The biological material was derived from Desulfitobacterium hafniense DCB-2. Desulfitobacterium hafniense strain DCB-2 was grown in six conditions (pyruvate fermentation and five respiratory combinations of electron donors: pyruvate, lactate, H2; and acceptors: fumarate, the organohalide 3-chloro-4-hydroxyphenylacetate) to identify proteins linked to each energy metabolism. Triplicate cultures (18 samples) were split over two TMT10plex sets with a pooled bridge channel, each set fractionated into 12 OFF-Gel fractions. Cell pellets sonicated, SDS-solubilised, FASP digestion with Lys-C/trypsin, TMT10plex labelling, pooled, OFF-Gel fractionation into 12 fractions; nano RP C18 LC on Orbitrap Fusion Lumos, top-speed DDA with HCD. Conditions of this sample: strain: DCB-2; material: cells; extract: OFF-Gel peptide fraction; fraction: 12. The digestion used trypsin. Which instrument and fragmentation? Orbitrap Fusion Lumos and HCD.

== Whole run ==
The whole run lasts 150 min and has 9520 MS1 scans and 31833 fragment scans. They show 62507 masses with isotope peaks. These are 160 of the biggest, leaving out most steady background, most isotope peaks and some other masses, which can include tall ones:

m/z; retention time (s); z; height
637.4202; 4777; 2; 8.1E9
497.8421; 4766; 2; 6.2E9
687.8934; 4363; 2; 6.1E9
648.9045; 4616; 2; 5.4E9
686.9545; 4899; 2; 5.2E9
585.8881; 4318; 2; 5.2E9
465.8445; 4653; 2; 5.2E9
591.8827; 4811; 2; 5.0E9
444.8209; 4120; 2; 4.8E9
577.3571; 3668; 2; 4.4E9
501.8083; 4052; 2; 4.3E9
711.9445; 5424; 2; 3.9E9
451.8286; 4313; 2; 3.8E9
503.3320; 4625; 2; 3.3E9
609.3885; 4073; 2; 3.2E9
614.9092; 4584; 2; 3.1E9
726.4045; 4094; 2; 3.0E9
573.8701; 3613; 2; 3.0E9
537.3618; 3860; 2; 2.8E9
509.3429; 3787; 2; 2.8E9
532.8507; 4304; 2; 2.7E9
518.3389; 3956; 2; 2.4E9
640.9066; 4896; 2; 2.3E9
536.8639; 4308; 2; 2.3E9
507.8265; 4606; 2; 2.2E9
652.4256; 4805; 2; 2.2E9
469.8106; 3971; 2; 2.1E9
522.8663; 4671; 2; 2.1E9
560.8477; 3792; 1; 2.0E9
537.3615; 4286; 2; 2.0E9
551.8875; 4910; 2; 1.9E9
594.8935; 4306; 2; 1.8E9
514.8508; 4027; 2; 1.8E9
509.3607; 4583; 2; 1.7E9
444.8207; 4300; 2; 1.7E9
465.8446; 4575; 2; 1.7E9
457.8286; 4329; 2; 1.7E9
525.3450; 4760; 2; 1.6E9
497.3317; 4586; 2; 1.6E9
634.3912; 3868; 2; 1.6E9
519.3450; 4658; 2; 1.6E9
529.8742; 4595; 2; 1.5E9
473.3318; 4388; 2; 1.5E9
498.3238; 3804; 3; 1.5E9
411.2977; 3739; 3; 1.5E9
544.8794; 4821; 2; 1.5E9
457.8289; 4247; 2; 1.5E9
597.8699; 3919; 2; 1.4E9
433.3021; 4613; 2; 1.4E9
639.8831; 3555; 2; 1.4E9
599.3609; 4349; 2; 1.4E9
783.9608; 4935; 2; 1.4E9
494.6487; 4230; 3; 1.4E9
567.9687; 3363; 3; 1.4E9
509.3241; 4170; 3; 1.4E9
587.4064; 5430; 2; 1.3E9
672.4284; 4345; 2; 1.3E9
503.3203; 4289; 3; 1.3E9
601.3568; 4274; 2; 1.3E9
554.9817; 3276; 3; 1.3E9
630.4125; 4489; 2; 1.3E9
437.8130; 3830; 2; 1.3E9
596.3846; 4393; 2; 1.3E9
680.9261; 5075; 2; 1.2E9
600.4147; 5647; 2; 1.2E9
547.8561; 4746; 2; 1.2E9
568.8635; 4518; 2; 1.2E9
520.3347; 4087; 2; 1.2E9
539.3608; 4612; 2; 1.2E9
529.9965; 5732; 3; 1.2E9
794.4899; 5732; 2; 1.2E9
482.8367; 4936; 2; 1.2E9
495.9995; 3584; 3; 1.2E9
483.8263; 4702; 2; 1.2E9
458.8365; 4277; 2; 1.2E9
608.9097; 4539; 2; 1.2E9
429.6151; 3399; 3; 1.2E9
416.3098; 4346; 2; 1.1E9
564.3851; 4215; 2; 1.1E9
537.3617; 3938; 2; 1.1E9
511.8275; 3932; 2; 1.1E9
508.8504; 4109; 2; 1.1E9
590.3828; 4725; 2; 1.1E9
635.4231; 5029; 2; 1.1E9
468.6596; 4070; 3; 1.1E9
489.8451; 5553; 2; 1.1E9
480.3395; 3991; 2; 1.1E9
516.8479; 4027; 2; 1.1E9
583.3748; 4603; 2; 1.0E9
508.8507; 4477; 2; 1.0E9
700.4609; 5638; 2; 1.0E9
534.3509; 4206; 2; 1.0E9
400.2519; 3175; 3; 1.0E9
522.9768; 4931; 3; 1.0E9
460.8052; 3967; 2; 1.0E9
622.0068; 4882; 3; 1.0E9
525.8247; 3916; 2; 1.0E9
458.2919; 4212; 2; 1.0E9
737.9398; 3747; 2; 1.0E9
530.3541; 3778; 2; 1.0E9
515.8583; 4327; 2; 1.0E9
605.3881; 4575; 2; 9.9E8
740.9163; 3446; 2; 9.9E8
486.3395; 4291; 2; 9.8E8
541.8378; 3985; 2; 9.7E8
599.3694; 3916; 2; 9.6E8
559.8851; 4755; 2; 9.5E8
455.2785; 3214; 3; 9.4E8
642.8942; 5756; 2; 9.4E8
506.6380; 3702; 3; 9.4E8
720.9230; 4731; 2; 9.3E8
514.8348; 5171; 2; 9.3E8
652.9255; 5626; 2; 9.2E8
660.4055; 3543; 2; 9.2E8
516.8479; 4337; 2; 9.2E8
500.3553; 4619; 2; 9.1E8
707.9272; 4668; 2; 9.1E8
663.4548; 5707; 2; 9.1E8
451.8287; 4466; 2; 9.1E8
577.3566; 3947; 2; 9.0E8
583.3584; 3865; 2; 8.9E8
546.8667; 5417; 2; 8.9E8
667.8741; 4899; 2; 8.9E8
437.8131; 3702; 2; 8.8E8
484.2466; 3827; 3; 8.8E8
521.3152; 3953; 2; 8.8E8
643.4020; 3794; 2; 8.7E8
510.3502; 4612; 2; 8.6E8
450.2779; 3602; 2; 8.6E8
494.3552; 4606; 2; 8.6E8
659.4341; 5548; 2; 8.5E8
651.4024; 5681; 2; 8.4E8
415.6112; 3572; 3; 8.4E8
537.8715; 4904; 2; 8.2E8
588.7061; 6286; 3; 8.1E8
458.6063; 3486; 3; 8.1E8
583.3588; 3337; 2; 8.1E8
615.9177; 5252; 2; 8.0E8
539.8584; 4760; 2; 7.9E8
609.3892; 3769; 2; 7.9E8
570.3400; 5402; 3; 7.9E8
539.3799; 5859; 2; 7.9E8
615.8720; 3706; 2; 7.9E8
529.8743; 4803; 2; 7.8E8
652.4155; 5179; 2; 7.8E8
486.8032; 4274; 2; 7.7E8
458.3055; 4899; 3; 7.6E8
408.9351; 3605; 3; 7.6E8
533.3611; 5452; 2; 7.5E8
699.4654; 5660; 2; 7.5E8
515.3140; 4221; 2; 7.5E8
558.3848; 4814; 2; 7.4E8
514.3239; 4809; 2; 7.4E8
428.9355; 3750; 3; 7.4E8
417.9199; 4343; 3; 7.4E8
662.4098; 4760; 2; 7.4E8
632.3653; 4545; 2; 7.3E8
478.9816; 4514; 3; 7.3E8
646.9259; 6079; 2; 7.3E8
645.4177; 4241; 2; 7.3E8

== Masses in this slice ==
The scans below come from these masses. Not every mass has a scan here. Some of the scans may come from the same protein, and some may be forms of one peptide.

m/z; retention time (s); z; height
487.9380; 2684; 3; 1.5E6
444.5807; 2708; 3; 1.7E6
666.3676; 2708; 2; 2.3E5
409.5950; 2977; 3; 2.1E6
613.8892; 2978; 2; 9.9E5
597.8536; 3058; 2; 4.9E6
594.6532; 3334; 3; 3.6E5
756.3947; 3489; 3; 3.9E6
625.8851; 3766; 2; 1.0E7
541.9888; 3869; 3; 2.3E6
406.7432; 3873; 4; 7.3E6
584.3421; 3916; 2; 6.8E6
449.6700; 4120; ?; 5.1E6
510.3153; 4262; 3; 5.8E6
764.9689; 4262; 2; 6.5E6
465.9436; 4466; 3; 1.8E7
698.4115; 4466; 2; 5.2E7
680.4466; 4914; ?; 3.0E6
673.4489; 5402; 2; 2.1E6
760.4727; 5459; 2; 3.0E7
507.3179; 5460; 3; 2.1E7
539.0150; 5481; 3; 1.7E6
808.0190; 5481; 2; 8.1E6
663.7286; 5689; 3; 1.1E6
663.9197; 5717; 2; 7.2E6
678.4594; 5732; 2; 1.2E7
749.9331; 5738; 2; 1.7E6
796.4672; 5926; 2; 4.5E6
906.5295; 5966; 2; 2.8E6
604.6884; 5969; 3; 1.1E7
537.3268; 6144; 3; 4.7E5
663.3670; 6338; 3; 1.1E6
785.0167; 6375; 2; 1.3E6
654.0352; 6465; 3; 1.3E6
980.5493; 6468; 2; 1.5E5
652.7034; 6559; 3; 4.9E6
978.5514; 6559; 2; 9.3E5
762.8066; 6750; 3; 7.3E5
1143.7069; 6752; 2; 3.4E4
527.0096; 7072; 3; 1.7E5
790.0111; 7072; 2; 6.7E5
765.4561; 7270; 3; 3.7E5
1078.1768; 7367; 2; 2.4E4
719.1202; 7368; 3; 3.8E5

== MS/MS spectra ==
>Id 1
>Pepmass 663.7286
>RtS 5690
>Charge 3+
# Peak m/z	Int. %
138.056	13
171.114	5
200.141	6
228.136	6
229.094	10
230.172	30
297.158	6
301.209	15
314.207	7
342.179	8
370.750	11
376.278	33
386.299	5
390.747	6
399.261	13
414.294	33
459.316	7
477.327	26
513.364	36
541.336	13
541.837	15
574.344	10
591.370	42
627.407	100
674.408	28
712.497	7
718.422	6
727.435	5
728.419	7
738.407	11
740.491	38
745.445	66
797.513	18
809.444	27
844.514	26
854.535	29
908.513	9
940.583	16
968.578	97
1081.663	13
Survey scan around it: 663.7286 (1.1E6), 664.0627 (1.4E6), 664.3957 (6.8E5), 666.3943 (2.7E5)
First choice: (+229.16)-AIVNLGGNIVAM(+15.99)NTK(+229.16)
Conf.: secure
Identified fragments: b(4) 627.407; b(8) 968.578; y(5)-CH4SO 745.445; y(3) 591.370; b(5) 740.491; b(3) 513.364; y(1) 376.278; b(2) 414.294; intact tag 230.172; b(7) 854.535; y(4)-CH4SO 674.408; y(5) 809.444; y(2) 477.327; y(6)-CH4SO 844.514; b(6) 797.513; a(8) 940.583; b(1) 301.209; b(9) 1081.663; y(4) 738.407; GGN internal 229.094; y(3)-NH3 574.344; y(6) 908.513; NLGG internal 342.179; a(5) 712.497; y(2)-H2O 459.316; NL-CO internal 200.141; NL internal 228.136; a(2) 386.299; LG internal 171.114

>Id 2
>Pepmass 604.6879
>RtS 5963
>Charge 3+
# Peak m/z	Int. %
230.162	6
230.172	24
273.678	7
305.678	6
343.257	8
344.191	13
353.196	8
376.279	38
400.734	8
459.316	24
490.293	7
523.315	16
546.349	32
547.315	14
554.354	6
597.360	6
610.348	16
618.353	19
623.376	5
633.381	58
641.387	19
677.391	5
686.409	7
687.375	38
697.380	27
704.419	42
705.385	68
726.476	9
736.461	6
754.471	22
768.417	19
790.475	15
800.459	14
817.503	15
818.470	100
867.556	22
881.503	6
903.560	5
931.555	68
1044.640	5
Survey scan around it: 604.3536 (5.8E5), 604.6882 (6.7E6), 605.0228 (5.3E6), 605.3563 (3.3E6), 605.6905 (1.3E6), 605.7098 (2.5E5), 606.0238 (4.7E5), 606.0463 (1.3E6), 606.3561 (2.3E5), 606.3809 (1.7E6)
First choice: (+229.16)-LM(+15.99)GASLLLASSM(+15.99)K(+229.16)
Conf.: secure
Identified fragments: b(6) 818.470; b(7) 931.555; b(5) 705.385; y(10)^2+ 633.381; y(5)-CH4SO 704.419; y(1) 376.279; b(5)-H2O 687.375; y(3)-CH4SO 546.349; y(4) 697.380; y(2)-CH4SO 459.316; intact tag 230.172; b(6)-CH4SO 754.471; b(7)-CH4SO 867.556; y(5) 768.417; b(4) 618.353; b(5)-CH4SO 641.387; y(2) 523.315; y(3) 610.348; a(6) 790.475; y(6)-CH4SO 817.503; b(6)-H2O 800.459; b(3) 547.315; b(1) 343.257; b(2) 490.293; y(3)-CH4SO^2+ 273.678; y(3)^2+ 305.678; b(4)-CH4SO 554.354; y(6) 881.503; a(5) 677.391; a(7) 903.560; b(8) 1044.640

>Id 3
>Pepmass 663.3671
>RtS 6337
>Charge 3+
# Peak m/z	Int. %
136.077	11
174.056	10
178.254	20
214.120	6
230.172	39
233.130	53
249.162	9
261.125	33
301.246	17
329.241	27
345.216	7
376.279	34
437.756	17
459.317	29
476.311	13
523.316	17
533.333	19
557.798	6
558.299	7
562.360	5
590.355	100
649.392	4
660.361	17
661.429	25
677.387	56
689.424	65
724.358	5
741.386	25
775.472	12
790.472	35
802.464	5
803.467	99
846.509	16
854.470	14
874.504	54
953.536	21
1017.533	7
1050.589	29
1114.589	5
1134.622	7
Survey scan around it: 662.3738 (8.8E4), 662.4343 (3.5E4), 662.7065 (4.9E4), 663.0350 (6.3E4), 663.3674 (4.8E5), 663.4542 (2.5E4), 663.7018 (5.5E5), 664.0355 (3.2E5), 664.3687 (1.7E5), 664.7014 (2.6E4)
First choice: (+229.16)-VFGGVNAPYIW(+31.99)M(+15.99)K(+229.16)
Conf.: probable
Identified fragments: b(4) 590.355; b(6) 803.467; b(5) 689.424; y(3)-CH4SO 677.387; b(7) 874.504; PY-CO internal 233.130; intact tag 230.172; y(4)-CH4SO 790.472; y(1) 376.279; PY internal 261.125; y(2)-CH4SO 459.317; y(6)-CH4SO 1050.589; b(1) 329.241; y(3) 741.386; a(5) 661.429; y(5)-CH4SO 953.536; b(3) 533.333; a(1) 301.246; y(2) 523.316; a(7) 846.509; y(4) 854.470; b(2) 476.311; a(6) 775.472; imm(Y) 136.077; b(9) 1134.622; y(5) 1017.533; y(6)^2+ 13C 558.299; y(6)^2+ 557.798; VN internal 214.120; y(3)-NH3 724.358; a(4) 562.360; y(6) 1114.589

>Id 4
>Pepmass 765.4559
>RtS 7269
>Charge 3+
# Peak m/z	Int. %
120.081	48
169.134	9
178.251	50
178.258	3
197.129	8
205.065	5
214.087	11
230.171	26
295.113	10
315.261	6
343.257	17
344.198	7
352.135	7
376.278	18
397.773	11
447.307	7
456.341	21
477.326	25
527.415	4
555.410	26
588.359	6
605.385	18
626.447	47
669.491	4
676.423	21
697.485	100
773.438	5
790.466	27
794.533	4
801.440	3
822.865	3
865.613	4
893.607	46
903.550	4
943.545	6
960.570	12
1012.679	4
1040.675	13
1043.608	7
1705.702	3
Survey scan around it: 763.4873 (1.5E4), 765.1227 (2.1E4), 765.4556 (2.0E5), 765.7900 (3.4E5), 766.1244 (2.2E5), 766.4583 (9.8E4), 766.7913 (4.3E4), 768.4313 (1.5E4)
First choice: (+229.16)-IIVAAPVFFM(+15.99)GINAQTK(+229.16)
Conf.: secure
Identified fragments: b(5) 697.485; imm(F) 120.081; b(4) 626.447; b(7) 893.607; y(5) 790.466; intact tag 230.171; b(3) 555.410; y(2) 477.326; b(2) 456.341; y(4) 676.423; y(3) 605.385; y(1) 376.278; b(1) 343.257; b(8) 1040.675; y(7) 960.570; FM(+15.99) internal 295.113; PV-CO internal 169.134; PV internal 197.129; FM(+15.99)G internal 352.135; y(8)-CH4SO 1043.608; PVF internal 344.198; y(3)-NH3 588.359; a(1) 315.261; y(7)-NH3 943.545; M(+15.99)G internal 205.065; y(5)-NH3 773.438; b(6) 794.533; a(7) 865.613; y(6) 903.550; a(3) 527.415; a(8) 1012.679; a(5) 669.491

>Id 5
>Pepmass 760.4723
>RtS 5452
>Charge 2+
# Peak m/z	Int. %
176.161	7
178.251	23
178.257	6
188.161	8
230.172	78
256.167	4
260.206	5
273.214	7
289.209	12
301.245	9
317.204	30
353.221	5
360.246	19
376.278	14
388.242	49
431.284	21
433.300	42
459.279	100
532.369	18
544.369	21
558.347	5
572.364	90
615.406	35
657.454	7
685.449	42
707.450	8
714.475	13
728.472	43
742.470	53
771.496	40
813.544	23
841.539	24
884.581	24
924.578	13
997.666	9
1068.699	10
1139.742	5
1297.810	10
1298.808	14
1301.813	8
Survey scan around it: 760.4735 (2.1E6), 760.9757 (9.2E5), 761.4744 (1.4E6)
First choice: (+229.16)-SAALLGVM(+15.99)VGK(+229.16)
Conf.: secure
Identified fragments: b(3) 459.279; b(4) 572.364; intact tag 230.172; b(6) 742.470; b(2) 388.242; prec-CH4SO^2+ 728.472; b(5) 685.449; y(2) 433.300; y(6)-CH4SO 771.496; y(4)-CH4SO 615.406; b(1) 317.204; y(7)-CH4SO 884.581; b(7) 841.539; a(7) 813.544; a(4) 544.369; a(3) 431.284; a(2) 360.246; y(3) 532.369; y(1) 376.278; a(6) 714.475; b(8)-CH4SO 924.578; a(1) 289.209; y(9)-CH4SO 1068.699; y(8)-CH4SO 997.666; a(5) 657.454; y(10)-CH4SO 1139.742; y(9)-NH3^2+ 558.347; AAL internal 256.167

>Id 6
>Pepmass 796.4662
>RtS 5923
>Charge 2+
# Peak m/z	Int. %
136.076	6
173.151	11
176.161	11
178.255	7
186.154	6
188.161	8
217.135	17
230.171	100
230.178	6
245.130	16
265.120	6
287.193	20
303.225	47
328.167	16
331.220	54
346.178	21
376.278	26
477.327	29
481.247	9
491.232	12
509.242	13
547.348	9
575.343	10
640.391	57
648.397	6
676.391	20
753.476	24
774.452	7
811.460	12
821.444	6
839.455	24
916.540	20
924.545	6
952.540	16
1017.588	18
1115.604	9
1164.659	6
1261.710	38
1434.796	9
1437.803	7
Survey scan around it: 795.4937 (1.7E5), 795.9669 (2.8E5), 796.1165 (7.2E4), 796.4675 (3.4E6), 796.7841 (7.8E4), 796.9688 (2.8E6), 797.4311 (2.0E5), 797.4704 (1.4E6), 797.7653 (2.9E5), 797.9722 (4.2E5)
First choice: (+229.16)-TPFTYIYTK(+229.16)
Conf.: secure
Identified fragments: intact tag 230.171; y(3) 640.391; b(1) 331.220; a(1) 303.225; y(8) 1261.710; y(2) 477.327; y(1) 376.278; b(5) 839.455; y(4) 753.476; PFT internal 346.178; b(4) 676.391; y(5) 916.540; y(6) 1017.588; PF-CO internal 217.135; PF internal 245.130; b(6) 952.540; PFT-H2O internal 328.167; PFTY internal 509.242; a(5) 811.460; b(3) 575.343; b(7) 1115.604; a(3) 547.348; y(7) 1164.659; imm(Y) 136.076; TY internal 265.120; a(4) 648.397; b(5)-H2O 821.444; a(6) 924.545

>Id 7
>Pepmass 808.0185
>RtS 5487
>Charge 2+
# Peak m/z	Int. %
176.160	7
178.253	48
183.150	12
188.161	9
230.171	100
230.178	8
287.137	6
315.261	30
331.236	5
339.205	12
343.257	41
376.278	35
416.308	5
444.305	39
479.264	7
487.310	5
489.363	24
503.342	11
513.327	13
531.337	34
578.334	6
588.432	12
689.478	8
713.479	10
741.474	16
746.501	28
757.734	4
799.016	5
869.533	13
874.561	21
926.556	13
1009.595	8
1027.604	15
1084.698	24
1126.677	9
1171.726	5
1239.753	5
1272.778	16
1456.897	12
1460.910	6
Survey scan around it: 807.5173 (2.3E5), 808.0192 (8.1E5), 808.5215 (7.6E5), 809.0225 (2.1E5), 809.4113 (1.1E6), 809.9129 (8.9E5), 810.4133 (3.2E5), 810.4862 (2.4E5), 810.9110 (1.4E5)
First choice: (+229.16)-ITSPIQGTVIK(+229.16)
Conf.: secure
Identified fragments: intact tag 230.171; b(1) 343.257; b(2) 444.305; y(1) 376.278; b(3) 531.337; a(1) 315.261; y(5) 746.501; y(2) 489.363; y(8) 1084.698; y(6) 874.561; b(5) 741.474; y(10) 1272.778; b(8) 1027.604; b(3)-H2O 513.327; b(7) 926.556; b(6) 869.533; PIQ internal 339.205; y(3) 588.432; a(3) 503.342; a(5) 713.479; b(9) 1126.677; b(8)-H2O 1009.595; y(4) 689.478; QGT internal 287.137; y(9) 1171.726; a(2) 416.308; prec-H2O^2+ 799.016; b(10) 1239.753

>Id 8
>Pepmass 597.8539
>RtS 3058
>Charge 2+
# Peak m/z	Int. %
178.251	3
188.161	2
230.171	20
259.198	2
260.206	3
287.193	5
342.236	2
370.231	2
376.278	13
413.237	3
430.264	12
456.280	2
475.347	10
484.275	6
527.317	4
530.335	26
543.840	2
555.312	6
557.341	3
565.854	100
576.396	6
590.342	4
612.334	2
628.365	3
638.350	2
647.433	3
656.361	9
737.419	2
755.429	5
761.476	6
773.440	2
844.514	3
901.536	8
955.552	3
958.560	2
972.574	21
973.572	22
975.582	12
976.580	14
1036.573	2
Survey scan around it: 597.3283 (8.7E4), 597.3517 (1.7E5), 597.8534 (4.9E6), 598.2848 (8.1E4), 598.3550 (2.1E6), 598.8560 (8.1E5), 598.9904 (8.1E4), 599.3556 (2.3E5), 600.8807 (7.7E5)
First choice: (+229.16)-GM(+15.99)NATVK(+229.16)
Conf.: probable
Identified fragments: prec-CH4SO^2+ 565.854; intact tag 230.171; y(1) 376.278; y(2) 475.347; b(5)-CH4SO 656.361; y(3) 576.396; y(5) 761.476; b(3)-CH4SO 484.275; b(4)-CH4SO 555.312; b(6)-CH4SO 755.429; b(1) 287.193; y(4) 647.433; y(6)-CH4SO 844.514; b(2)-CH4SO 370.231; a(1) 259.198

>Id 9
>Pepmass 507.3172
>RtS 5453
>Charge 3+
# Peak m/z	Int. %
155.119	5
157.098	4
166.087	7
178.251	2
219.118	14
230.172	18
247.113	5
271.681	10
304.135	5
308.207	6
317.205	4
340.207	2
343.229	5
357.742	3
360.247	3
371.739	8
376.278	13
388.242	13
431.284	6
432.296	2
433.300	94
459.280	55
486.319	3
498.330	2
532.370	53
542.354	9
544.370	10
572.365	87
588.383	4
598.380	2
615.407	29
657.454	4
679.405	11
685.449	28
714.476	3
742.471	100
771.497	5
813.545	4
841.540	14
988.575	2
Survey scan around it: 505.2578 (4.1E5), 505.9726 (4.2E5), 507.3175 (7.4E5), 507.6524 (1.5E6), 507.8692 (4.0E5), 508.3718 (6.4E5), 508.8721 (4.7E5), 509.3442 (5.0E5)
The same neutral mass as scan 5, in a different charge state and at about the same time. The peaks in common include scan 5's b(3), b(4), b(5), b(6), b(7), y(1), y(2) and y(3).
First choice: (+229.16)-SAALLGVM(+15.99)VGK(+229.16)
Conf.: secure
Identified fragments: b(6) 742.471; y(2) 433.300; b(4) 572.365; b(3) 459.280; y(3) 532.370; y(4)-CH4SO 615.407; b(5) 685.449; intact tag 230.172; VM(+15.99)-CO internal 219.118; b(7) 841.540; y(1) 376.278; b(2) 388.242; y(4) 679.405; a(4) 544.370; a(3) 431.284; y(4)-CH4SO^2+ 308.207; VM(+15.99) internal 247.113; y(6)-CH4SO 771.497; GVM(+15.99) internal 304.135; a(7) 813.545; b(1) 317.205; GV internal 157.098; a(5) 657.454; a(6) 714.476; a(2) 360.247; y(4)^2+ 340.207; b(8) 988.575

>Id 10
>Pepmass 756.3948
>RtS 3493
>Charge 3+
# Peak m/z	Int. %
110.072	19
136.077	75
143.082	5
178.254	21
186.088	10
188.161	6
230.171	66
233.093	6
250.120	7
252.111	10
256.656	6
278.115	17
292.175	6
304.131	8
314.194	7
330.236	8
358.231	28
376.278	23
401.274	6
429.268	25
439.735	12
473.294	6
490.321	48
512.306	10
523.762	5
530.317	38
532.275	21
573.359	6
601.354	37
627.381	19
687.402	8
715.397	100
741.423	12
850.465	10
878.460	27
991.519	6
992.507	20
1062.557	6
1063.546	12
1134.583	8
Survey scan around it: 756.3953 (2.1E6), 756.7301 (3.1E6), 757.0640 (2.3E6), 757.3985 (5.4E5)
First choice: (+229.16)-QATANYNAAAASYNHNK(+229.16)
Conf.: secure
Identified fragments: b(5) 715.397; imm(Y) 136.077; intact tag 230.171; y(2) 490.321; b(3) 530.317; b(4) 601.354; b(1) 358.231; b(6) 878.460; b(2) 429.268; y(1) 376.278; b(7) 992.507; y(3) 627.381; imm(H) 110.072; NY internal 278.115; y(4) 741.423; b(8) 1063.546; AN internal 186.088; NH internal 252.111; a(6) 850.465; b(3)-H2O 512.306; a(1) 330.236; a(5) 687.402; b(9) 1134.583; y(3)^2+ 314.194; NY-CO internal 250.120; y(6) 991.519; y(2)-NH3 473.294; a(2) 401.274; y(7) 1062.557; a(4) 573.359; AA internal 143.082

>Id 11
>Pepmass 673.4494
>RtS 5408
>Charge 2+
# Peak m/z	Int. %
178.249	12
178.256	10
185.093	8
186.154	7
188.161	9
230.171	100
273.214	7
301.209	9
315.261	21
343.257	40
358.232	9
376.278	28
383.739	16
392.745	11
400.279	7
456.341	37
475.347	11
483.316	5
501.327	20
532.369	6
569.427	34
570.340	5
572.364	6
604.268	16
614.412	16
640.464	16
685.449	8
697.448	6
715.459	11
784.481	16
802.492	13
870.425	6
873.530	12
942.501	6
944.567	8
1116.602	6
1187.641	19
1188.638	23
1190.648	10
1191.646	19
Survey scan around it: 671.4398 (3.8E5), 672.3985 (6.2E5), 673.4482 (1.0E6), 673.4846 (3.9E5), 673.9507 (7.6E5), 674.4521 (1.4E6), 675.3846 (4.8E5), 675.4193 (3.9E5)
First choice: (+229.16)-LGATLVVSK(+229.16)
Conf.: probable
Could also be: (+229.16)-LGTALVVSK(+229.16) (outside chance)
Two adjacent residues could be the other way round.
Identified fragments under the best match: intact tag 230.171; b(1) 343.257; y(1) 376.278; a(1) 315.261; b(5) 685.449; b(2) 400.279; b(4) 572.364

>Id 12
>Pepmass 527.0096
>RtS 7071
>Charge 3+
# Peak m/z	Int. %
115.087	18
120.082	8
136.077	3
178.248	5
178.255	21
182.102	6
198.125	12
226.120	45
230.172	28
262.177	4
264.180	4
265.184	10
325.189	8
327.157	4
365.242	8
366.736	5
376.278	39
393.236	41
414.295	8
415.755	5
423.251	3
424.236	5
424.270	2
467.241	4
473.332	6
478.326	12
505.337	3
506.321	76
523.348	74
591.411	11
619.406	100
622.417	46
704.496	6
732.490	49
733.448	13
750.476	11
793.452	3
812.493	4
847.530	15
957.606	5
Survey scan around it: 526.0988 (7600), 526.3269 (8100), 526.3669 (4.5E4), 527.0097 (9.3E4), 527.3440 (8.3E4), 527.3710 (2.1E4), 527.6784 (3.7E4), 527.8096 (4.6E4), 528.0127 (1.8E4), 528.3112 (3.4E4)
First choice: (+229.16)-YIIIPQVFK(+229.16)
Conf.: secure
Identified fragments: b(3) 619.406; b(2) 506.321; y(2) 523.348; b(4) 732.490; y(3) 622.417; PQ internal 226.120; b(1) 393.236; y(1) 376.278; intact tag 230.172; y(5) 847.530; y(4)-NH3 733.448; a(2) 478.326; PQ-CO internal 198.125; y(4) 750.476; a(3) 591.411; a(1) 365.242; PQV internal 325.189; imm(F) 120.082; a(4) 704.496; y(5)-NH3^2+ 415.755; b(6) 957.606; y(2)^2+ 262.177; y(2)-H2O 505.337; imm(Y) 136.077; y(5)^2+ 424.270

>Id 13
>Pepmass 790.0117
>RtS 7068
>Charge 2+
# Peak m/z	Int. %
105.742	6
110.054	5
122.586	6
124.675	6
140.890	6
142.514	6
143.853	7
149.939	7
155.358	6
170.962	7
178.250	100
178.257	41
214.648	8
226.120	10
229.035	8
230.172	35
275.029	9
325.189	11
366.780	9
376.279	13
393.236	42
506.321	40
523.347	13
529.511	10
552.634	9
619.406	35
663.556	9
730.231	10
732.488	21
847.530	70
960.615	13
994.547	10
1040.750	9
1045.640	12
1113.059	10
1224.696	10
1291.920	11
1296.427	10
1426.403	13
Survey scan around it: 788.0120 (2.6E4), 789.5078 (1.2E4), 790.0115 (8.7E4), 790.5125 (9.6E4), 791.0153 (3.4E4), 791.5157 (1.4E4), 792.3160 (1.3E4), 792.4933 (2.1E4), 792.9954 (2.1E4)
Same neutral mass as scan 12, at another charge and at about the same time. Shared peaks include that scan's b(1), b(2), b(3), b(4), y(1), y(2) and y(5).
First choice: (+229.16)-YIIIPQVFK(+229.16)
Conf.: secure
Identified fragments: y(5) 847.530; b(1) 393.236; b(2) 506.321; b(3) 619.406; intact tag 230.172; b(4) 732.488; y(2) 523.347; y(6) 960.615; y(1) 376.279; PQV internal 325.189

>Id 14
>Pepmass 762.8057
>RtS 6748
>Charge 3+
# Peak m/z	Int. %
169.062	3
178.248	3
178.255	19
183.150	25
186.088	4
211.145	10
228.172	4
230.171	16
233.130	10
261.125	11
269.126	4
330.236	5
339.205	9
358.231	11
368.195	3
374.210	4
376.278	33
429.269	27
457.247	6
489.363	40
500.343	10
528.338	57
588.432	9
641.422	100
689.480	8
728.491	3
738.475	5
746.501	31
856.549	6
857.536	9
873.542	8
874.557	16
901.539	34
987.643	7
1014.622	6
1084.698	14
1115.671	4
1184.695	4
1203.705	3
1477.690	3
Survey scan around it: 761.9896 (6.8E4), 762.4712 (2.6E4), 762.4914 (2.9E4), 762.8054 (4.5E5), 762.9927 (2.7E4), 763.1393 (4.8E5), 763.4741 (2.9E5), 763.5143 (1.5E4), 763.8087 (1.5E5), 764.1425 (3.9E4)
Relative to scan 7, this peptide measures about 671.37 Da heavier. Recurring here: scan 7's y(1), y(2), y(3), y(4), y(5), y(6) and y(8). Moved by the same mass: that scan's b(1) to 1014.622 (b(7) here), b(2) to 1115.671 (b(8) here).
First choice: (+229.16)-QAVLPYITSPIQGTVIK(+229.16)
Conf.: secure
Identified fragments: b(4) 641.422; b(3) 528.338; y(2) 489.363; b(6) 901.539; y(1) 376.278; y(5) 746.501; b(2) 429.269; LP-CO internal 183.150; y(6) 874.557; intact tag 230.171; y(8) 1084.698; PY internal 261.125; b(1) 358.231; PY-CO internal 233.130; LP internal 211.145; a(3) 500.343; y(6)-NH3 857.536; PIQ internal 339.205; y(3) 588.432; y(4) 689.480; a(6) 873.542; y(7) 987.643; y(6)-H2O 856.549; b(7) 1014.622; a(1) 330.236; b(5) 738.475; LPY internal 374.210; b(8) 1115.671; QG internal 186.088; b(9)-H2O 1184.695; y(5)-H2O 728.491

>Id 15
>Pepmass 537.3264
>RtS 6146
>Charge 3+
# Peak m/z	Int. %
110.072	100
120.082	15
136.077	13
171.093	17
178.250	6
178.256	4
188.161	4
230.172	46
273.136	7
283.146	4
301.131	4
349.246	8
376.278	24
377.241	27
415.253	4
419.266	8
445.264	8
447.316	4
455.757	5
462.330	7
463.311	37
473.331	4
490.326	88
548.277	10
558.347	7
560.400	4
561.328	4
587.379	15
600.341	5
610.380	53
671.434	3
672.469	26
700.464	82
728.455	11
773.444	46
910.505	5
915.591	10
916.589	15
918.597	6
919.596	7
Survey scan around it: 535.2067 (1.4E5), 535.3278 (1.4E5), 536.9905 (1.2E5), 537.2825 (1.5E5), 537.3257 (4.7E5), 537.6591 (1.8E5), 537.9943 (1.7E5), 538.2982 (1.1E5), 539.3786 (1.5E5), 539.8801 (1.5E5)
First choice: (+229.16)-FLPLHYFSK(+229.16)
Conf.: secure
Identified fragments: imm(H) 110.072; b(2) 490.326; b(4) 700.464; y(3) 610.380; y(4) 773.444; intact tag 230.172; y(2) 463.311; b(1) 377.241; a(4) 672.469; y(1) 376.278; imm(F) 120.082; b(3) 587.379; imm(Y) 136.077; b(5)^2+ 419.266; a(1) 349.246; a(2) 462.330; HY-CO internal 273.136; y(5)^2+ 455.757; y(5) 910.505; HY internal 301.131

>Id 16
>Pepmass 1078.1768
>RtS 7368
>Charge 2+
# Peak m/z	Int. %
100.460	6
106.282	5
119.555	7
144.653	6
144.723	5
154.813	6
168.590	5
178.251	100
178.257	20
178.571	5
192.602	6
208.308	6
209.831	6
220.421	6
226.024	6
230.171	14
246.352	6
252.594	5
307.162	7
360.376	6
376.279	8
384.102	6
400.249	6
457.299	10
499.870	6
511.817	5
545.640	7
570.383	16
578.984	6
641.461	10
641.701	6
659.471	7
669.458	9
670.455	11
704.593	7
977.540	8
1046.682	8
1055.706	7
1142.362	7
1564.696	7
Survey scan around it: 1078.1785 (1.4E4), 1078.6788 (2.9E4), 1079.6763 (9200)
First choice: (+229.16)-GGLLVM(+15.99)AVNPVSLGLLK(+229.16)
Conf.: probable
Identified fragments: b(4) 570.383; intact tag 230.171; b(3) 457.299; y(4)-H2O 641.461; b(5) 669.458; y(1) 376.279; y(4) 659.471; y(8) 1055.706

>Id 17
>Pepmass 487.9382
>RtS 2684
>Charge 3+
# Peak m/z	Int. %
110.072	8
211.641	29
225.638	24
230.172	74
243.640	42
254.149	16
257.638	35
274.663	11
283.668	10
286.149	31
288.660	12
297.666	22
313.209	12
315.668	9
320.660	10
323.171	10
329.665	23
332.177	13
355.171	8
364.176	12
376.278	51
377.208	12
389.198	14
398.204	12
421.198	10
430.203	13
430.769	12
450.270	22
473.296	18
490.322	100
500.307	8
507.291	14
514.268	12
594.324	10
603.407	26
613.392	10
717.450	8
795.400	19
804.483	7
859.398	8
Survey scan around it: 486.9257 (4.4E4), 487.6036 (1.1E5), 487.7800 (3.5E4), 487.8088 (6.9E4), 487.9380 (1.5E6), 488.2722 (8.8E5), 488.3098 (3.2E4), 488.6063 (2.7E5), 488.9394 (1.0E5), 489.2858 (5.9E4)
First choice: (+229.16)-M(+15.99)HGSSNLNK(+229.16)
Conf.: secure
Identified fragments: y(2) 490.322; intact tag 230.172; y(1) 376.278; b(2)^2+ 257.638; b(3)^2+ 286.149; y(3) 603.407; b(4)^2+ 329.665; b(2)-CH4SO 450.270; b(6)-CH4SO 795.400; y(2)-NH3 473.296; b(3)-CH4SO 507.291; b(6)^2+ 430.203; b(5)-H2O^2+ 364.176; b(2) 514.268; b(1) 377.208; b(4)-H2O^2+ 320.660; b(6)-H2O^2+ 421.198; b(4)-CH4SO 594.324; imm(H) 110.072; b(6) 859.398; y(4) 717.450; y(5) 804.483

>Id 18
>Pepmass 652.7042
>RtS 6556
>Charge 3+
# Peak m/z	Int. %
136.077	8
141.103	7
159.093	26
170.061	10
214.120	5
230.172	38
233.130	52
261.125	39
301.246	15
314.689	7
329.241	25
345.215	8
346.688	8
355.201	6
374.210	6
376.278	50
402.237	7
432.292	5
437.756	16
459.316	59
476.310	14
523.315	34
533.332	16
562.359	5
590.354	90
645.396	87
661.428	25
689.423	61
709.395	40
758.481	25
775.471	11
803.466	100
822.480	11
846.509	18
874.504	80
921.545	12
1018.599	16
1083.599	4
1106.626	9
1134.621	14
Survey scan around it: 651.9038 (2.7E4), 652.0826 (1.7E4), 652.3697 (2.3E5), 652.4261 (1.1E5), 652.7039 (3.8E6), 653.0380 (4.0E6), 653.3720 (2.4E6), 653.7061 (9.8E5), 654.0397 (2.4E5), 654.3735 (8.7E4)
Relative to scan 3, this peptide measures about 31.99 Da lighter. Shared peaks include scan 3's b(3), b(4), b(5), b(6), b(7), b(9), y(1) and y(2). Moved by the same mass: that scan's y(3) to 709.395, y(4) to 822.480.
First choice: (+229.16)-VFGGVNAPYIWM(+15.99)K(+229.16)
Conf.: secure
Identified fragments: b(6) 803.466; b(4) 590.354; y(3)-CH4SO 645.396; b(7) 874.504; b(5) 689.423; y(2)-CH4SO 459.316; PY-CO internal 233.130; y(1) 376.278; y(3) 709.395; PY internal 261.125; intact tag 230.172; y(2) 523.315; imm(W) 159.093; a(5) 661.428; b(1) 329.241; y(4)-CH4SO 758.481; a(7) 846.509; b(3) 533.332; y(6)-CH4SO 1018.599; a(1) 301.246; b(2) 476.310; b(9) 1134.621; y(5)-CH4SO 921.545; a(6) 775.471; y(4) 822.480; a(9) 1106.626; y(3)-NH3^2+ 346.688; imm(Y) 136.077; y(3)^2+ 355.201; PYI internal 374.210; a(4) 562.359; VN internal 214.120

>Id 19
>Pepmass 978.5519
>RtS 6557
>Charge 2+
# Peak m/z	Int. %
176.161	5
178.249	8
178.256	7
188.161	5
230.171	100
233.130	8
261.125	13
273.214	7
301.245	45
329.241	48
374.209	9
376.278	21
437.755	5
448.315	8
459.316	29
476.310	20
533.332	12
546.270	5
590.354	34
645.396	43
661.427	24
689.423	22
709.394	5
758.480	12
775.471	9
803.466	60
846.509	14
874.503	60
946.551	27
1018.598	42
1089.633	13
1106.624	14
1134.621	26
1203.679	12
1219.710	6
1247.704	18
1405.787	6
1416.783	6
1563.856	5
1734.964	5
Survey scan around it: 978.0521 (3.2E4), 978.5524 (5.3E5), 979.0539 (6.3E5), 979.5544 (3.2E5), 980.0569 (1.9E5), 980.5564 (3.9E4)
Same neutral mass as scan 18, in a different charge state and at about the same time. Shared peaks include that scan's b(3), b(4), b(5), b(6), b(7), b(9), y(1) and y(3).
First choice: (+229.16)-VFGGVNAPYIWM(+15.99)K(+229.16)
Conf.: secure
Identified fragments: intact tag 230.171; b(6) 803.466; b(7) 874.503; b(1) 329.241; a(1) 301.245; y(3)-CH4SO 645.396; y(6)-CH4SO 1018.598; b(4) 590.354; y(2)-CH4SO 459.316; prec-CH4SO^2+ 946.551; b(9) 1134.621; a(5) 661.427; b(5) 689.423; y(1) 376.278; b(2) 476.310; b(10) 1247.704; a(7) 846.509; a(9) 1106.624; y(7)-CH4SO 1089.633; PY internal 261.125; b(3) 533.332; y(8)-CH4SO 1203.679; y(4)-CH4SO 758.480; a(6) 775.471; PYI internal 374.209; PY-CO internal 233.130; a(2) 448.315; a(10) 1219.710; y(3) 709.394; y(12)-CH4SO 1563.856

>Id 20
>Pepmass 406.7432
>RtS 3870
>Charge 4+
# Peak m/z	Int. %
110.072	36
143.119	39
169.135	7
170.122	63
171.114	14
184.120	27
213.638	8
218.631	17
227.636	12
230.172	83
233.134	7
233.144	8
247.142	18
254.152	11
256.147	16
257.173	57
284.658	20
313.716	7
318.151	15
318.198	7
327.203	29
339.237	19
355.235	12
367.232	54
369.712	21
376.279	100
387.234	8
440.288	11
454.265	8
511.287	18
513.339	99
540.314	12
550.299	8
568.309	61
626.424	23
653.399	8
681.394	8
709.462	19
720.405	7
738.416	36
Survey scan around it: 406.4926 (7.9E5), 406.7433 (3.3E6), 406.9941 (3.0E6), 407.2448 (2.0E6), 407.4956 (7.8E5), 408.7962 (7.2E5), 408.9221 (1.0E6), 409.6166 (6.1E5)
First choice: (+229.16)-HSGGIGIM(+15.99)IHK(+229.16)
Conf.: secure
Identified fragments: y(1) 376.279; y(2) 513.339; intact tag 230.172; b(4) 568.309; y(2)^2+ 257.173; b(1) 367.232; GI-CO internal 143.119; b(6) 738.416; imm(H) 110.072; b(1)^2+ 184.120; y(3) 626.424; b(6)^2+ 369.712; b(4)^2+ 284.658; y(4)-CH4SO 709.462; a(1) 339.237; b(3) 511.287; b(3)-H2O^2+ 247.142; b(2)-H2O^2+ 218.631; b(3)^2+ 256.147; GIM(+15.99) internal 318.151; GI internal 171.114; y(4)-CH4SO^2+ 355.235; a(4) 540.314; b(2)^2+ 227.636; b(4)-H2O 550.299; b(5) 681.394; b(2) 454.265; y(4)^2+ 387.234; a(5) 653.399; b(6)-H2O 720.405; y(3)^2+ 313.716

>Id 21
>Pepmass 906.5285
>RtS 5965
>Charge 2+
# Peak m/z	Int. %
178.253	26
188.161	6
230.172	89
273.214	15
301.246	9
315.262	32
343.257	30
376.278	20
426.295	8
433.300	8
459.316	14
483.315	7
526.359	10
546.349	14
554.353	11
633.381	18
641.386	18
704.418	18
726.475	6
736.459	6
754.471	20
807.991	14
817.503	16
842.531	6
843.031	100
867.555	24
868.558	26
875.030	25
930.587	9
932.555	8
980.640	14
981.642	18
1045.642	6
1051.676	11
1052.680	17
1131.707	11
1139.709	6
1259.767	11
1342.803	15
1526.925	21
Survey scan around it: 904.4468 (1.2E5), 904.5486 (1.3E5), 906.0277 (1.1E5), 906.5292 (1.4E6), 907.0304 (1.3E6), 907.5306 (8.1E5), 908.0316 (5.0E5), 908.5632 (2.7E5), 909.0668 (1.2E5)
Same neutral mass as scan 2, at another charge and at about the same time. The peaks in common include scan 2's b(1), y(1) and y(10)^2+.
First choice: (+229.16)-LM(+15.99)GASLLLASSM(+15.99)K(+229.16)
Conf.: probable
Identified fragments: intact tag 230.172; a(1) 315.262; b(1) 343.257; b(7)-CH4SO 13C 868.558; b(7)-CH4SO 867.555; b(6)-CH4SO 754.471; y(1) 376.278; b(5)-CH4SO 641.386; y(10)^2+ 633.381; y(5)-CH4SO 704.418; y(6)-CH4SO 817.503; y(3)-CH4SO 546.349; b(8)-CH4SO 980.640; y(2)-CH4SO 459.316; b(9)-CH4SO 1051.676; b(4)-CH4SO 554.353; y(7)-CH4SO 930.587; b(2)-CH4SO 426.295; b(3)-CH4SO 483.315

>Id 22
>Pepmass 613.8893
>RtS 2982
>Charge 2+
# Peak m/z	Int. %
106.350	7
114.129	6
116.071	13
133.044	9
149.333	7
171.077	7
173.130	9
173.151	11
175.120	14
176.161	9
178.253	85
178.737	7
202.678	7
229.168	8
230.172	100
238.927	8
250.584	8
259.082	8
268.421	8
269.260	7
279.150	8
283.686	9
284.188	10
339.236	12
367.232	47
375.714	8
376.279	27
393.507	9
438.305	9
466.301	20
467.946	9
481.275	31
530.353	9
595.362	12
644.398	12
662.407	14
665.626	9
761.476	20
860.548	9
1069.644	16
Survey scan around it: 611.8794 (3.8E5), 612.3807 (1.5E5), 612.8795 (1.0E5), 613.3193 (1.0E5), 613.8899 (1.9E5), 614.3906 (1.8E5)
First choice: (+229.16)-HVVTANK(+229.16)
Conf.: probable
Identified fragments: intact tag 230.172; b(1) 367.232; y(1) 376.279; b(2) 466.301; y(5) 761.476; y(4) 662.407; a(1) 339.236; y(4)-H2O 644.398; y(6) 860.548; a(2) 438.305

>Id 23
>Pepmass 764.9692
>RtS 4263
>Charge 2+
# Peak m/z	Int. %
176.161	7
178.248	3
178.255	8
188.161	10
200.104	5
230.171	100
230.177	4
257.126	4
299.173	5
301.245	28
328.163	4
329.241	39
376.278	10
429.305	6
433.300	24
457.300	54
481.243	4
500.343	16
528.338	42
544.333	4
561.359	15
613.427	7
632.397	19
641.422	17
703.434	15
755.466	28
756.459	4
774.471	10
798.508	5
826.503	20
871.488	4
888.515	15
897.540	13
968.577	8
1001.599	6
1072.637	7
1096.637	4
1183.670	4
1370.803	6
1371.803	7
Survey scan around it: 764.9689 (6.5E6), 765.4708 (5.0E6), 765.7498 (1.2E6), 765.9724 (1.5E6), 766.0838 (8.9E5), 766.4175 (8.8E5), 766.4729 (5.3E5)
First choice: (+229.16)-VQAINAAAQGK(+229.16)
Conf.: secure
Identified fragments: intact tag 230.171; b(2) 457.300; b(3) 528.338; b(1) 329.241; a(1) 301.245; b(5) 755.466; y(2) 433.300; b(6) 826.503; y(4) 632.397; b(4) 641.422; a(3) 500.343; y(5) 703.434; y(3) 561.359; y(7) 888.515; b(7) 897.540; y(1) 376.278; y(6) 774.471; b(8) 968.577; y(9) 1072.637; a(4) 613.427; a(2) 429.305; y(8) 1001.599; QA internal 200.104; AIN internal 299.173; a(6) 798.508; prec-NH3^2+ 756.459; y(3)-NH3 544.333; b(9) 1096.637; NAA internal 257.126; y(7)-NH3 871.488; y(10)-NH3 1183.670; NAAA internal 328.163

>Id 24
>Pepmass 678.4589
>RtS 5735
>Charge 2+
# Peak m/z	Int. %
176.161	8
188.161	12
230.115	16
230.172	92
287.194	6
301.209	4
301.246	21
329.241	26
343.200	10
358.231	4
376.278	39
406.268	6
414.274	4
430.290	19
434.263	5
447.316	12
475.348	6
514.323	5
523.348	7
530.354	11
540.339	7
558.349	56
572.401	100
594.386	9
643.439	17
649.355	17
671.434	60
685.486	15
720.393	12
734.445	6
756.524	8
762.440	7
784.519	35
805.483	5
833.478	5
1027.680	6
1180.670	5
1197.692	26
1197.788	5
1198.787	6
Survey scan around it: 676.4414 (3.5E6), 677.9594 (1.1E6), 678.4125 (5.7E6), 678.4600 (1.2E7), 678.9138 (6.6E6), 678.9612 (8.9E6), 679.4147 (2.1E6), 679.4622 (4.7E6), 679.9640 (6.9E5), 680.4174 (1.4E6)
First choice: (+229.16)-VTQLIPVK(+229.16)
Conf.: secure
Identified fragments: y(3) 572.401; intact tag 230.172; b(4) 671.434; b(3) 558.349; y(1) 376.278; b(5) 784.519; b(1) 329.241; a(1) 301.246; b(2) 430.290; a(4) 643.439; TQ internal 230.115; y(4) 685.486; a(3) 530.354; TQL internal 343.200; a(5) 756.524; b(3)-H2O 540.339; y(2) 475.348; y(7) 1027.680

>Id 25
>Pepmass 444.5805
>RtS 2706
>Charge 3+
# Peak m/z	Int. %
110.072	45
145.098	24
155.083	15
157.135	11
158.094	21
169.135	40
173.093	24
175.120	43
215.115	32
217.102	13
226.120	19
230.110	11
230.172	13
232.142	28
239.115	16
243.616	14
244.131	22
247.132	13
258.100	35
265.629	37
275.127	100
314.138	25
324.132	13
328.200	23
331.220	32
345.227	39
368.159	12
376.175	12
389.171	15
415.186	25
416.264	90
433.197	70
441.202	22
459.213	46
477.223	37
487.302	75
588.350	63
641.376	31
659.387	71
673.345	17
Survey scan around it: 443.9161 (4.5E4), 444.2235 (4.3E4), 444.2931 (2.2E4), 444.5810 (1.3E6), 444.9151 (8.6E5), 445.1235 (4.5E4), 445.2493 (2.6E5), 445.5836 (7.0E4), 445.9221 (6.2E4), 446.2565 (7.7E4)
First choice: HHTTPVATAALGR
Conf.: secure
Identified fragments: b(2) 275.127; y(4) 416.264; y(5) 487.302; y(7) 659.387; y(6) 588.350; b(4)-H2O 459.213; imm(H) 110.072; y(1) 175.120; y(3) 345.227; b(4) 477.223; y(2)-NH3 215.115; y(7)-H2O 641.376; y(2) 232.142; AT-CO internal 145.098; AT internal 173.093; y(3)-NH3 328.200; ATA internal 244.131; y(1)-NH3 158.094; ATA-H2O internal 226.120; b(6) 673.345; b(4)^2+ 239.115; AT-H2O internal 155.083; a(2) 247.132; b(3) 376.175; b(4)-H2O^2+ 230.110

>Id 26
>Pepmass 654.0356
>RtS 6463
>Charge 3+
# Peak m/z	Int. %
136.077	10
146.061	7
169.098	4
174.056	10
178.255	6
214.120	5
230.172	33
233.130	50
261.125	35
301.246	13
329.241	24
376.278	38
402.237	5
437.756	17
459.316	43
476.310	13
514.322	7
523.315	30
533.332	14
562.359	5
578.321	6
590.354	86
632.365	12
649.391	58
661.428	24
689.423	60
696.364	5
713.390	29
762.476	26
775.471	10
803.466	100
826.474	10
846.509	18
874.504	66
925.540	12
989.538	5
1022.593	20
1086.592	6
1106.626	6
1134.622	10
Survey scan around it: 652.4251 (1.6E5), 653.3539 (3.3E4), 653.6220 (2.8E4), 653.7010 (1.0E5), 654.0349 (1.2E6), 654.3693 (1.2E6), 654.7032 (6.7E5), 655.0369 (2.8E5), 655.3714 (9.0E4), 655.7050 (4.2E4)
Against scan 18, the neutral mass is about 3.99 Da heavier. The peaks in common include that scan's b(3), b(4), b(5), b(6), b(7), b(9), y(1) and y(2). Moved by the same mass: scan 18's y(3) to 713.390, y(4) to 826.474.
First choice: (+229.16)-VFGGVNAPYIW(+3.99)M(+15.99)K(+229.16)
Conf.: probable
Identified fragments: b(6) 803.466; b(4) 590.354; b(7) 874.504; b(5) 689.423; y(3)-CH4SO 649.391; PY-CO internal 233.130; y(2)-CH4SO 459.316; y(1) 376.278; PY internal 261.125; intact tag 230.172; y(2) 523.315; y(3) 713.390; y(4)-CH4SO 762.476; b(1) 329.241; a(5) 661.428; y(6)-CH4SO 1022.593; a(7) 846.509; b(3) 533.332; a(1) 301.246; b(2) 476.310; y(5)-CH4SO 925.540; b(9) 1134.622; a(6) 775.471; imm(Y) 136.077; y(4) 826.474; a(9) 1106.626; y(6) 1086.592; y(5) 989.538; a(4) 562.359; VN internal 214.120; y(3)-NH3 696.364; AP internal 169.098

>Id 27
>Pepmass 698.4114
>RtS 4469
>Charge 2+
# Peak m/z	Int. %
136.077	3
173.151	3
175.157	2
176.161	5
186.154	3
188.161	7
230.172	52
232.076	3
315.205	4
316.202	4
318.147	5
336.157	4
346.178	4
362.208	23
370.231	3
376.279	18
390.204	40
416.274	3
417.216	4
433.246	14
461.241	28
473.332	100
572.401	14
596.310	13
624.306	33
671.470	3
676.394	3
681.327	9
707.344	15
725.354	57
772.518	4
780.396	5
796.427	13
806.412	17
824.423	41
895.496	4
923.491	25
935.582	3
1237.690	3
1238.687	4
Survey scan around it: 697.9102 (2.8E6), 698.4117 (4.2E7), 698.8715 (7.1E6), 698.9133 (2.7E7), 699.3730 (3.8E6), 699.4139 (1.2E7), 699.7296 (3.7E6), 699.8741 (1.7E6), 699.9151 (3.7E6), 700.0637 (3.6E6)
First choice: (+229.16)-C(+57.02)AYTVVPK(+229.16)
Conf.: secure
Identified fragments: y(2) 473.332; b(4) 725.354; intact tag 230.172; b(5) 824.423; b(1) 390.204; b(3) 624.306; b(2) 461.241; b(6) 923.491; a(1) 362.208; y(1) 376.279; b(5)-H2O 806.412; b(4)-H2O 707.344; a(2) 433.246; y(3) 572.401; a(5) 796.427; a(3) 596.310; AYT-H2O internal 318.147; y(5) 772.518; a(6) 895.496; AYT internal 336.157; y(4) 671.470; y(6) 935.582; imm(Y) 136.077

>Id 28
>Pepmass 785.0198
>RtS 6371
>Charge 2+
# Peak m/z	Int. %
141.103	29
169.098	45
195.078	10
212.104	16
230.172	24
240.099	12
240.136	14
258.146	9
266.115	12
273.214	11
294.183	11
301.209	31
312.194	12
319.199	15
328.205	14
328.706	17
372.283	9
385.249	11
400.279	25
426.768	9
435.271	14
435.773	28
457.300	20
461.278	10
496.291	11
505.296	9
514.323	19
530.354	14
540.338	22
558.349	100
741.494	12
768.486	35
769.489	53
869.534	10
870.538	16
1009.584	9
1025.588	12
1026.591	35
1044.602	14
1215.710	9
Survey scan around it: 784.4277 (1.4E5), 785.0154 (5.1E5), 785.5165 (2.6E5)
First choice: no peptide assigned

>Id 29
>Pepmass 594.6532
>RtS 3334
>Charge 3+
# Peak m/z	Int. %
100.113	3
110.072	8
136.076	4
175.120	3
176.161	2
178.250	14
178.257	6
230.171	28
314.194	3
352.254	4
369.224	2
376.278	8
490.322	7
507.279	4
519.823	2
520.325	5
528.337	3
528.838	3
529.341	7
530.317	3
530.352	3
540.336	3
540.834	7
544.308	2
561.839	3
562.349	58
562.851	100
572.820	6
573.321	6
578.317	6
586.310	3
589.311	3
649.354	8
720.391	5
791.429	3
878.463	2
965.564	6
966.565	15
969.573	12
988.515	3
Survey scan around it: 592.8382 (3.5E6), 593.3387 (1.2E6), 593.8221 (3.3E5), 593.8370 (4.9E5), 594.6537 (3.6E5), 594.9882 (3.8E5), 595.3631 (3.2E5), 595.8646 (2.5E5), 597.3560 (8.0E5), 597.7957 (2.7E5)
Compared with scan 10, the neutral mass is about 485.22 Da lighter. Shared peaks include that scan's y(1), y(2) and y(3)^2+. Moved by the same mass: that scan's b(7) to 507.279 (b(2) here), b(8) to 578.317 (b(3) here), b(9) to 649.354 (b(4) here).
First choice: (+229.16)-YNAAAASYNHNK(+229.16)
Conf.: secure
Identified fragments: intact tag 230.171; y(1) 376.278; b(4) 649.354; imm(H) 110.072; y(2) 490.322; b(3) 578.317; b(5) 720.391; imm(Y) 136.076; b(2) 507.279; y(3)^2+ 314.194; b(6) 791.429; b(7) 878.463

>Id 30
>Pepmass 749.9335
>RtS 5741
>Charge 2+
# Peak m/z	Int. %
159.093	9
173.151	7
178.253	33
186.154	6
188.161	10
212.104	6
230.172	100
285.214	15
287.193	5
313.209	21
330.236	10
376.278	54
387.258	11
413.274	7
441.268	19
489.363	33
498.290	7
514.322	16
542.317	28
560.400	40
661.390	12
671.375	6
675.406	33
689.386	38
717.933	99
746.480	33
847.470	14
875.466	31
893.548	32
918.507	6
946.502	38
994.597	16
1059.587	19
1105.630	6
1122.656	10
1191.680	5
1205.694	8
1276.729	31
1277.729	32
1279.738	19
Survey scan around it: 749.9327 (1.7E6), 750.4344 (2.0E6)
First choice: (+229.16)-M(+15.99)QTFWALK(+229.16)
Conf.: secure
Identified fragments: intact tag 230.172; prec-CH4SO^2+ 717.933; y(1) 376.278; y(3) 560.400; b(4)-CH4SO 689.386; b(6)-CH4SO 946.502; y(2) 489.363; y(4) 746.480; y(5) 893.548; b(5)-CH4SO 875.466; b(3)-CH4SO 542.317; b(7)-CH4SO 1059.587; b(2)-CH4SO 441.268; y(6) 994.597; y(7) 1122.656; imm(W) 159.093; y(7)-NH3 1105.630

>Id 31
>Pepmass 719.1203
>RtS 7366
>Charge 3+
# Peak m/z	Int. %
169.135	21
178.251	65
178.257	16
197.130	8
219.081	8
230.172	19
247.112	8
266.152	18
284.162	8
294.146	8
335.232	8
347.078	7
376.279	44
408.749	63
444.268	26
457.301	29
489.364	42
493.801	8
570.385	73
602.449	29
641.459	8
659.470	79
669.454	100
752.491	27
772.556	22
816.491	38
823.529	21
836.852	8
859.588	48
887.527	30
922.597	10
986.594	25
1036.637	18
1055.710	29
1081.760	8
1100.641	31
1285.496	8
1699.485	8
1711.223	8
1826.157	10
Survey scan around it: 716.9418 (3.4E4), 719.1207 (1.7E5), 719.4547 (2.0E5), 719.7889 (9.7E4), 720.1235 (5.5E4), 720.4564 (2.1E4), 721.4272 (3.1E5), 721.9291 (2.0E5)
The same neutral mass as scan 16, in a different charge state and at about the same time. Shared peaks include that scan's b(3), b(4), b(5), y(1), y(4) and y(8).
First choice: (+229.16)-GGLLVM(+15.99)AVNPVSLGLLK(+229.16)
Conf.: secure
Identified fragments: b(5) 669.454; y(4) 659.470; b(4) 570.385; y(6) 859.588; y(1) 376.279; y(2) 489.364; b(6) 816.491; b(9) 1100.641; b(7) 887.527; y(8) 1055.710; y(3) 602.449; b(3) 457.301; b(6)-CH4SO 752.491; b(8) 986.594; y(5) 772.556; PV-CO internal 169.135; b(7)-CH4SO 823.529; intact tag 230.172; b(9)-CH4SO 1036.637; PVS-H2O internal 266.152; b(8)-CH4SO 922.597; PVS internal 284.162; PV internal 197.130; y(4)-H2O 641.459; VM(+15.99) internal 247.112; M(+15.99)A internal 219.081

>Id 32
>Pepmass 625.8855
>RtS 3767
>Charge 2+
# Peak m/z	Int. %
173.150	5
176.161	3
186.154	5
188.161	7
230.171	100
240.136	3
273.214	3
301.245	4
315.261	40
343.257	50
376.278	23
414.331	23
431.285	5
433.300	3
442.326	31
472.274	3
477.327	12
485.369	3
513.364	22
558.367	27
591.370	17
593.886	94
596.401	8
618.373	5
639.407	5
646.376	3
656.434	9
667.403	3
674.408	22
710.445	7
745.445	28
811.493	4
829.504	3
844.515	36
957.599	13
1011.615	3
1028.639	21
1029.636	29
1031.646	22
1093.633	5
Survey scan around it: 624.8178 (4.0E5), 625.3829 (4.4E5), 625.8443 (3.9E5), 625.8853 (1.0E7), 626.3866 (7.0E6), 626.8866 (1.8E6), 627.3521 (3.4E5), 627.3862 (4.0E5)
Against scan 1, this peptide measures about 738.41 Da lighter. Recurring here: that scan's y(1), y(2) and y(3). Shifted by that mass: that scan's b(9) to 343.257 (b(1) here).
First choice: (+229.16)-IVAM(+15.99)NTK(+229.16)
Conf.: secure
Identified fragments: intact tag 230.171; prec-CH4SO^2+ 593.886; b(1) 343.257; a(1) 315.261; y(6)-CH4SO 844.515; b(2) 442.326; y(5)-CH4SO 745.445; y(1) 376.278; a(2) 414.331; y(4)-CH4SO 674.408; b(3) 513.364; y(3) 591.370; y(2) 477.327; b(4)-CH4SO 596.401; b(5)-CH4SO 710.445; b(6)-CH4SO 811.493; a(3) 485.369

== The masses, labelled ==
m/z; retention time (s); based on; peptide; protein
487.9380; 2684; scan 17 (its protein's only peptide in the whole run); (+229.16)-M(+15.99)HGSSNLNK(+229.16); Transcriptional regulator, LuxR family (B8G1N1) (rests on one peptide)
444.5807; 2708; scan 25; HHTTPVATAALGR; hslO
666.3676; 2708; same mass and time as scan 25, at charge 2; HHTTPVATAALGR; hslO
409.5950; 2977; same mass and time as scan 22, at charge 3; (+229.16)-HVVTANK(+229.16); Homoserine dehydrogenase (B8G2C4)
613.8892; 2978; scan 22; (+229.16)-HVVTANK(+229.16); Homoserine dehydrogenase (B8G2C4)
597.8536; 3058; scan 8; (+229.16)-GM(+15.99)NATVK(+229.16); Secretion protein HlyD family protein (B8FRD8)
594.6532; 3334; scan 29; (+229.16)-YNAAAASYNHNK(+229.16); Secretion protein HlyD family protein (B8FRD8)
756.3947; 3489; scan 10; (+229.16)-QATANYNAAAASYNHNK(+229.16); Secretion protein HlyD family protein (B8FRD8)
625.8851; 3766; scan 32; (+229.16)-IVAM(+15.99)NTK(+229.16); FAD:protein FMN transferase (B8FP31)
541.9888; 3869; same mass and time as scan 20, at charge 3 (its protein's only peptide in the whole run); (+229.16)-HSGGIGIM(+15.99)IHK(+229.16); GCN5-related N-acetyltransferase (B8G2B5) (rests on one peptide)
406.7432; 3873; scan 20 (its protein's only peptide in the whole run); (+229.16)-HSGGIGIM(+15.99)IHK(+229.16); GCN5-related N-acetyltransferase (B8G2B5) (rests on one peptide)
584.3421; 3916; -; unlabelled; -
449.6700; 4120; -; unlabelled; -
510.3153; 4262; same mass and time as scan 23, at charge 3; (+229.16)-VQAINAAAQGK(+229.16); Secretion protein HlyD family protein (B8FRD8)
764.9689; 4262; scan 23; (+229.16)-VQAINAAAQGK(+229.16); Secretion protein HlyD family protein (B8FRD8)
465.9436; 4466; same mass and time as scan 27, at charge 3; (+229.16)-C(+57.02)AYTVVPK(+229.16); dapL
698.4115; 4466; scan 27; (+229.16)-C(+57.02)AYTVVPK(+229.16); dapL
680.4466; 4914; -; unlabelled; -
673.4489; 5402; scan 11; (+229.16)-LGATLVVSK(+229.16); Homoserine dehydrogenase (B8G2C4)
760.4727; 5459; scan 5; (+229.16)-SAALLGVM(+15.99)VGK(+229.16); hslO
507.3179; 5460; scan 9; (+229.16)-SAALLGVM(+15.99)VGK(+229.16); hslO
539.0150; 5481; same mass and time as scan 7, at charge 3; (+229.16)-ITSPIQGTVIK(+229.16); Secretion protein HlyD family protein (B8FRD8)
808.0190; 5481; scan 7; (+229.16)-ITSPIQGTVIK(+229.16); Secretion protein HlyD family protein (B8FRD8)
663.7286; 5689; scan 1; (+229.16)-AIVNLGGNIVAM(+15.99)NTK(+229.16); FAD:protein FMN transferase (B8FP31)
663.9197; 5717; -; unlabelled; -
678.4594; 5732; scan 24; (+229.16)-VTQLIPVK(+229.16); Secretion protein HlyD family protein (B8FRD8)
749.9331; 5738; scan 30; (+229.16)-M(+15.99)QTFWALK(+229.16); NADPH-dependent FMN reductase (B8FXC2)
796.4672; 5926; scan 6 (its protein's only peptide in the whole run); (+229.16)-TPFTYIYTK(+229.16); Cupin 2 conserved barrel domain protein (B8G124) (rests on one peptide)
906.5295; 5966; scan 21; (+229.16)-LM(+15.99)GASLLLASSM(+15.99)K(+229.16); hslO
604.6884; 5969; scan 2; (+229.16)-LM(+15.99)GASLLLASSM(+15.99)K(+229.16); hslO
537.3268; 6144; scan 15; (+229.16)-FLPLHYFSK(+229.16); Polar amino acid ABC transporter, inner membrane subunit (B8FRQ1)
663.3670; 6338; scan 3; (+229.16)-VFGGVNAPYIW(+31.99)M(+15.99)K(+229.16); dapL
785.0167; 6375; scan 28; unlabelled; -
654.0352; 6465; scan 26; (+229.16)-VFGGVNAPYIW(+3.99)M(+15.99)K(+229.16); dapL
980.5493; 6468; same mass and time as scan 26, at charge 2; (+229.16)-VFGGVNAPYIW(+3.99)M(+15.99)K(+229.16); dapL
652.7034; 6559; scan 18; (+229.16)-VFGGVNAPYIWM(+15.99)K(+229.16); dapL
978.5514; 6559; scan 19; (+229.16)-VFGGVNAPYIWM(+15.99)K(+229.16); dapL
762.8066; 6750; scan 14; (+229.16)-QAVLPYITSPIQGTVIK(+229.16); Secretion protein HlyD family protein (B8FRD8)
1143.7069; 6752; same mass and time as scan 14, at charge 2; (+229.16)-QAVLPYITSPIQGTVIK(+229.16); Secretion protein HlyD family protein (B8FRD8)
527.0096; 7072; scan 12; (+229.16)-YIIIPQVFK(+229.16); Polar amino acid ABC transporter, inner membrane subunit (B8FRQ1)
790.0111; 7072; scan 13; (+229.16)-YIIIPQVFK(+229.16); Polar amino acid ABC transporter, inner membrane subunit (B8FRQ1)
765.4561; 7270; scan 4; (+229.16)-IIVAAPVFFM(+15.99)GINAQTK(+229.16); NADPH-dependent FMN reductase (B8FXC2)
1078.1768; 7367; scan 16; (+229.16)-GGLLVM(+15.99)AVNPVSLGLLK(+229.16); gcvPA
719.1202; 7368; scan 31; (+229.16)-GGLLVM(+15.99)AVNPVSLGLLK(+229.16); gcvPA

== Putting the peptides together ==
- Scans 1 and 32: 2 peptides of FAD:protein FMN transferase (Dhaf_1504, B8FP31). These scans cover residues 210-224 of its 366 residues.
- Scans 2, 5, 9, 21 and 25: 3 peptides of 33 kDa chaperonin (hslO, B8FS68). These scans cover residues 37-62 and 159-169 of its 294 residues.
- Scans 3, 18, 19, 26 and 27: 2 peptides of LL-diaminopimelate aminotransferase (dapL, Q18T09). These scans cover residues 259-266 and 340-352 of its 411 residues.
- Scans 4 and 30: 2 peptides of NADPH-dependent FMN reductase (Dhaf_2817, B8FXC2). These scans cover residues 80-96 and 102-109 of its 194 residues.
- Scans 7, 8, 10, 14, 23, 24 and 29: 7 peptides of Secretion protein HlyD family protein (Dhaf_2016, B8FRD8). These scans cover residues 95-111, 197-204, 218-224, 303-319 and 468-478 of its 517 residues.
- Scans 11 and 22: 2 peptides of Homoserine dehydrogenase (Dhaf_1386, B8G2C4). These scans cover residues 35-43 and 99-105 of its 342 residues.
- Scans 12, 13 and 15: 2 peptides of Polar amino acid ABC transporter, inner membrane subunit (Dhaf_3795, B8FRQ1). These scans cover residues 92-100 and 179-187 of its 262 residues.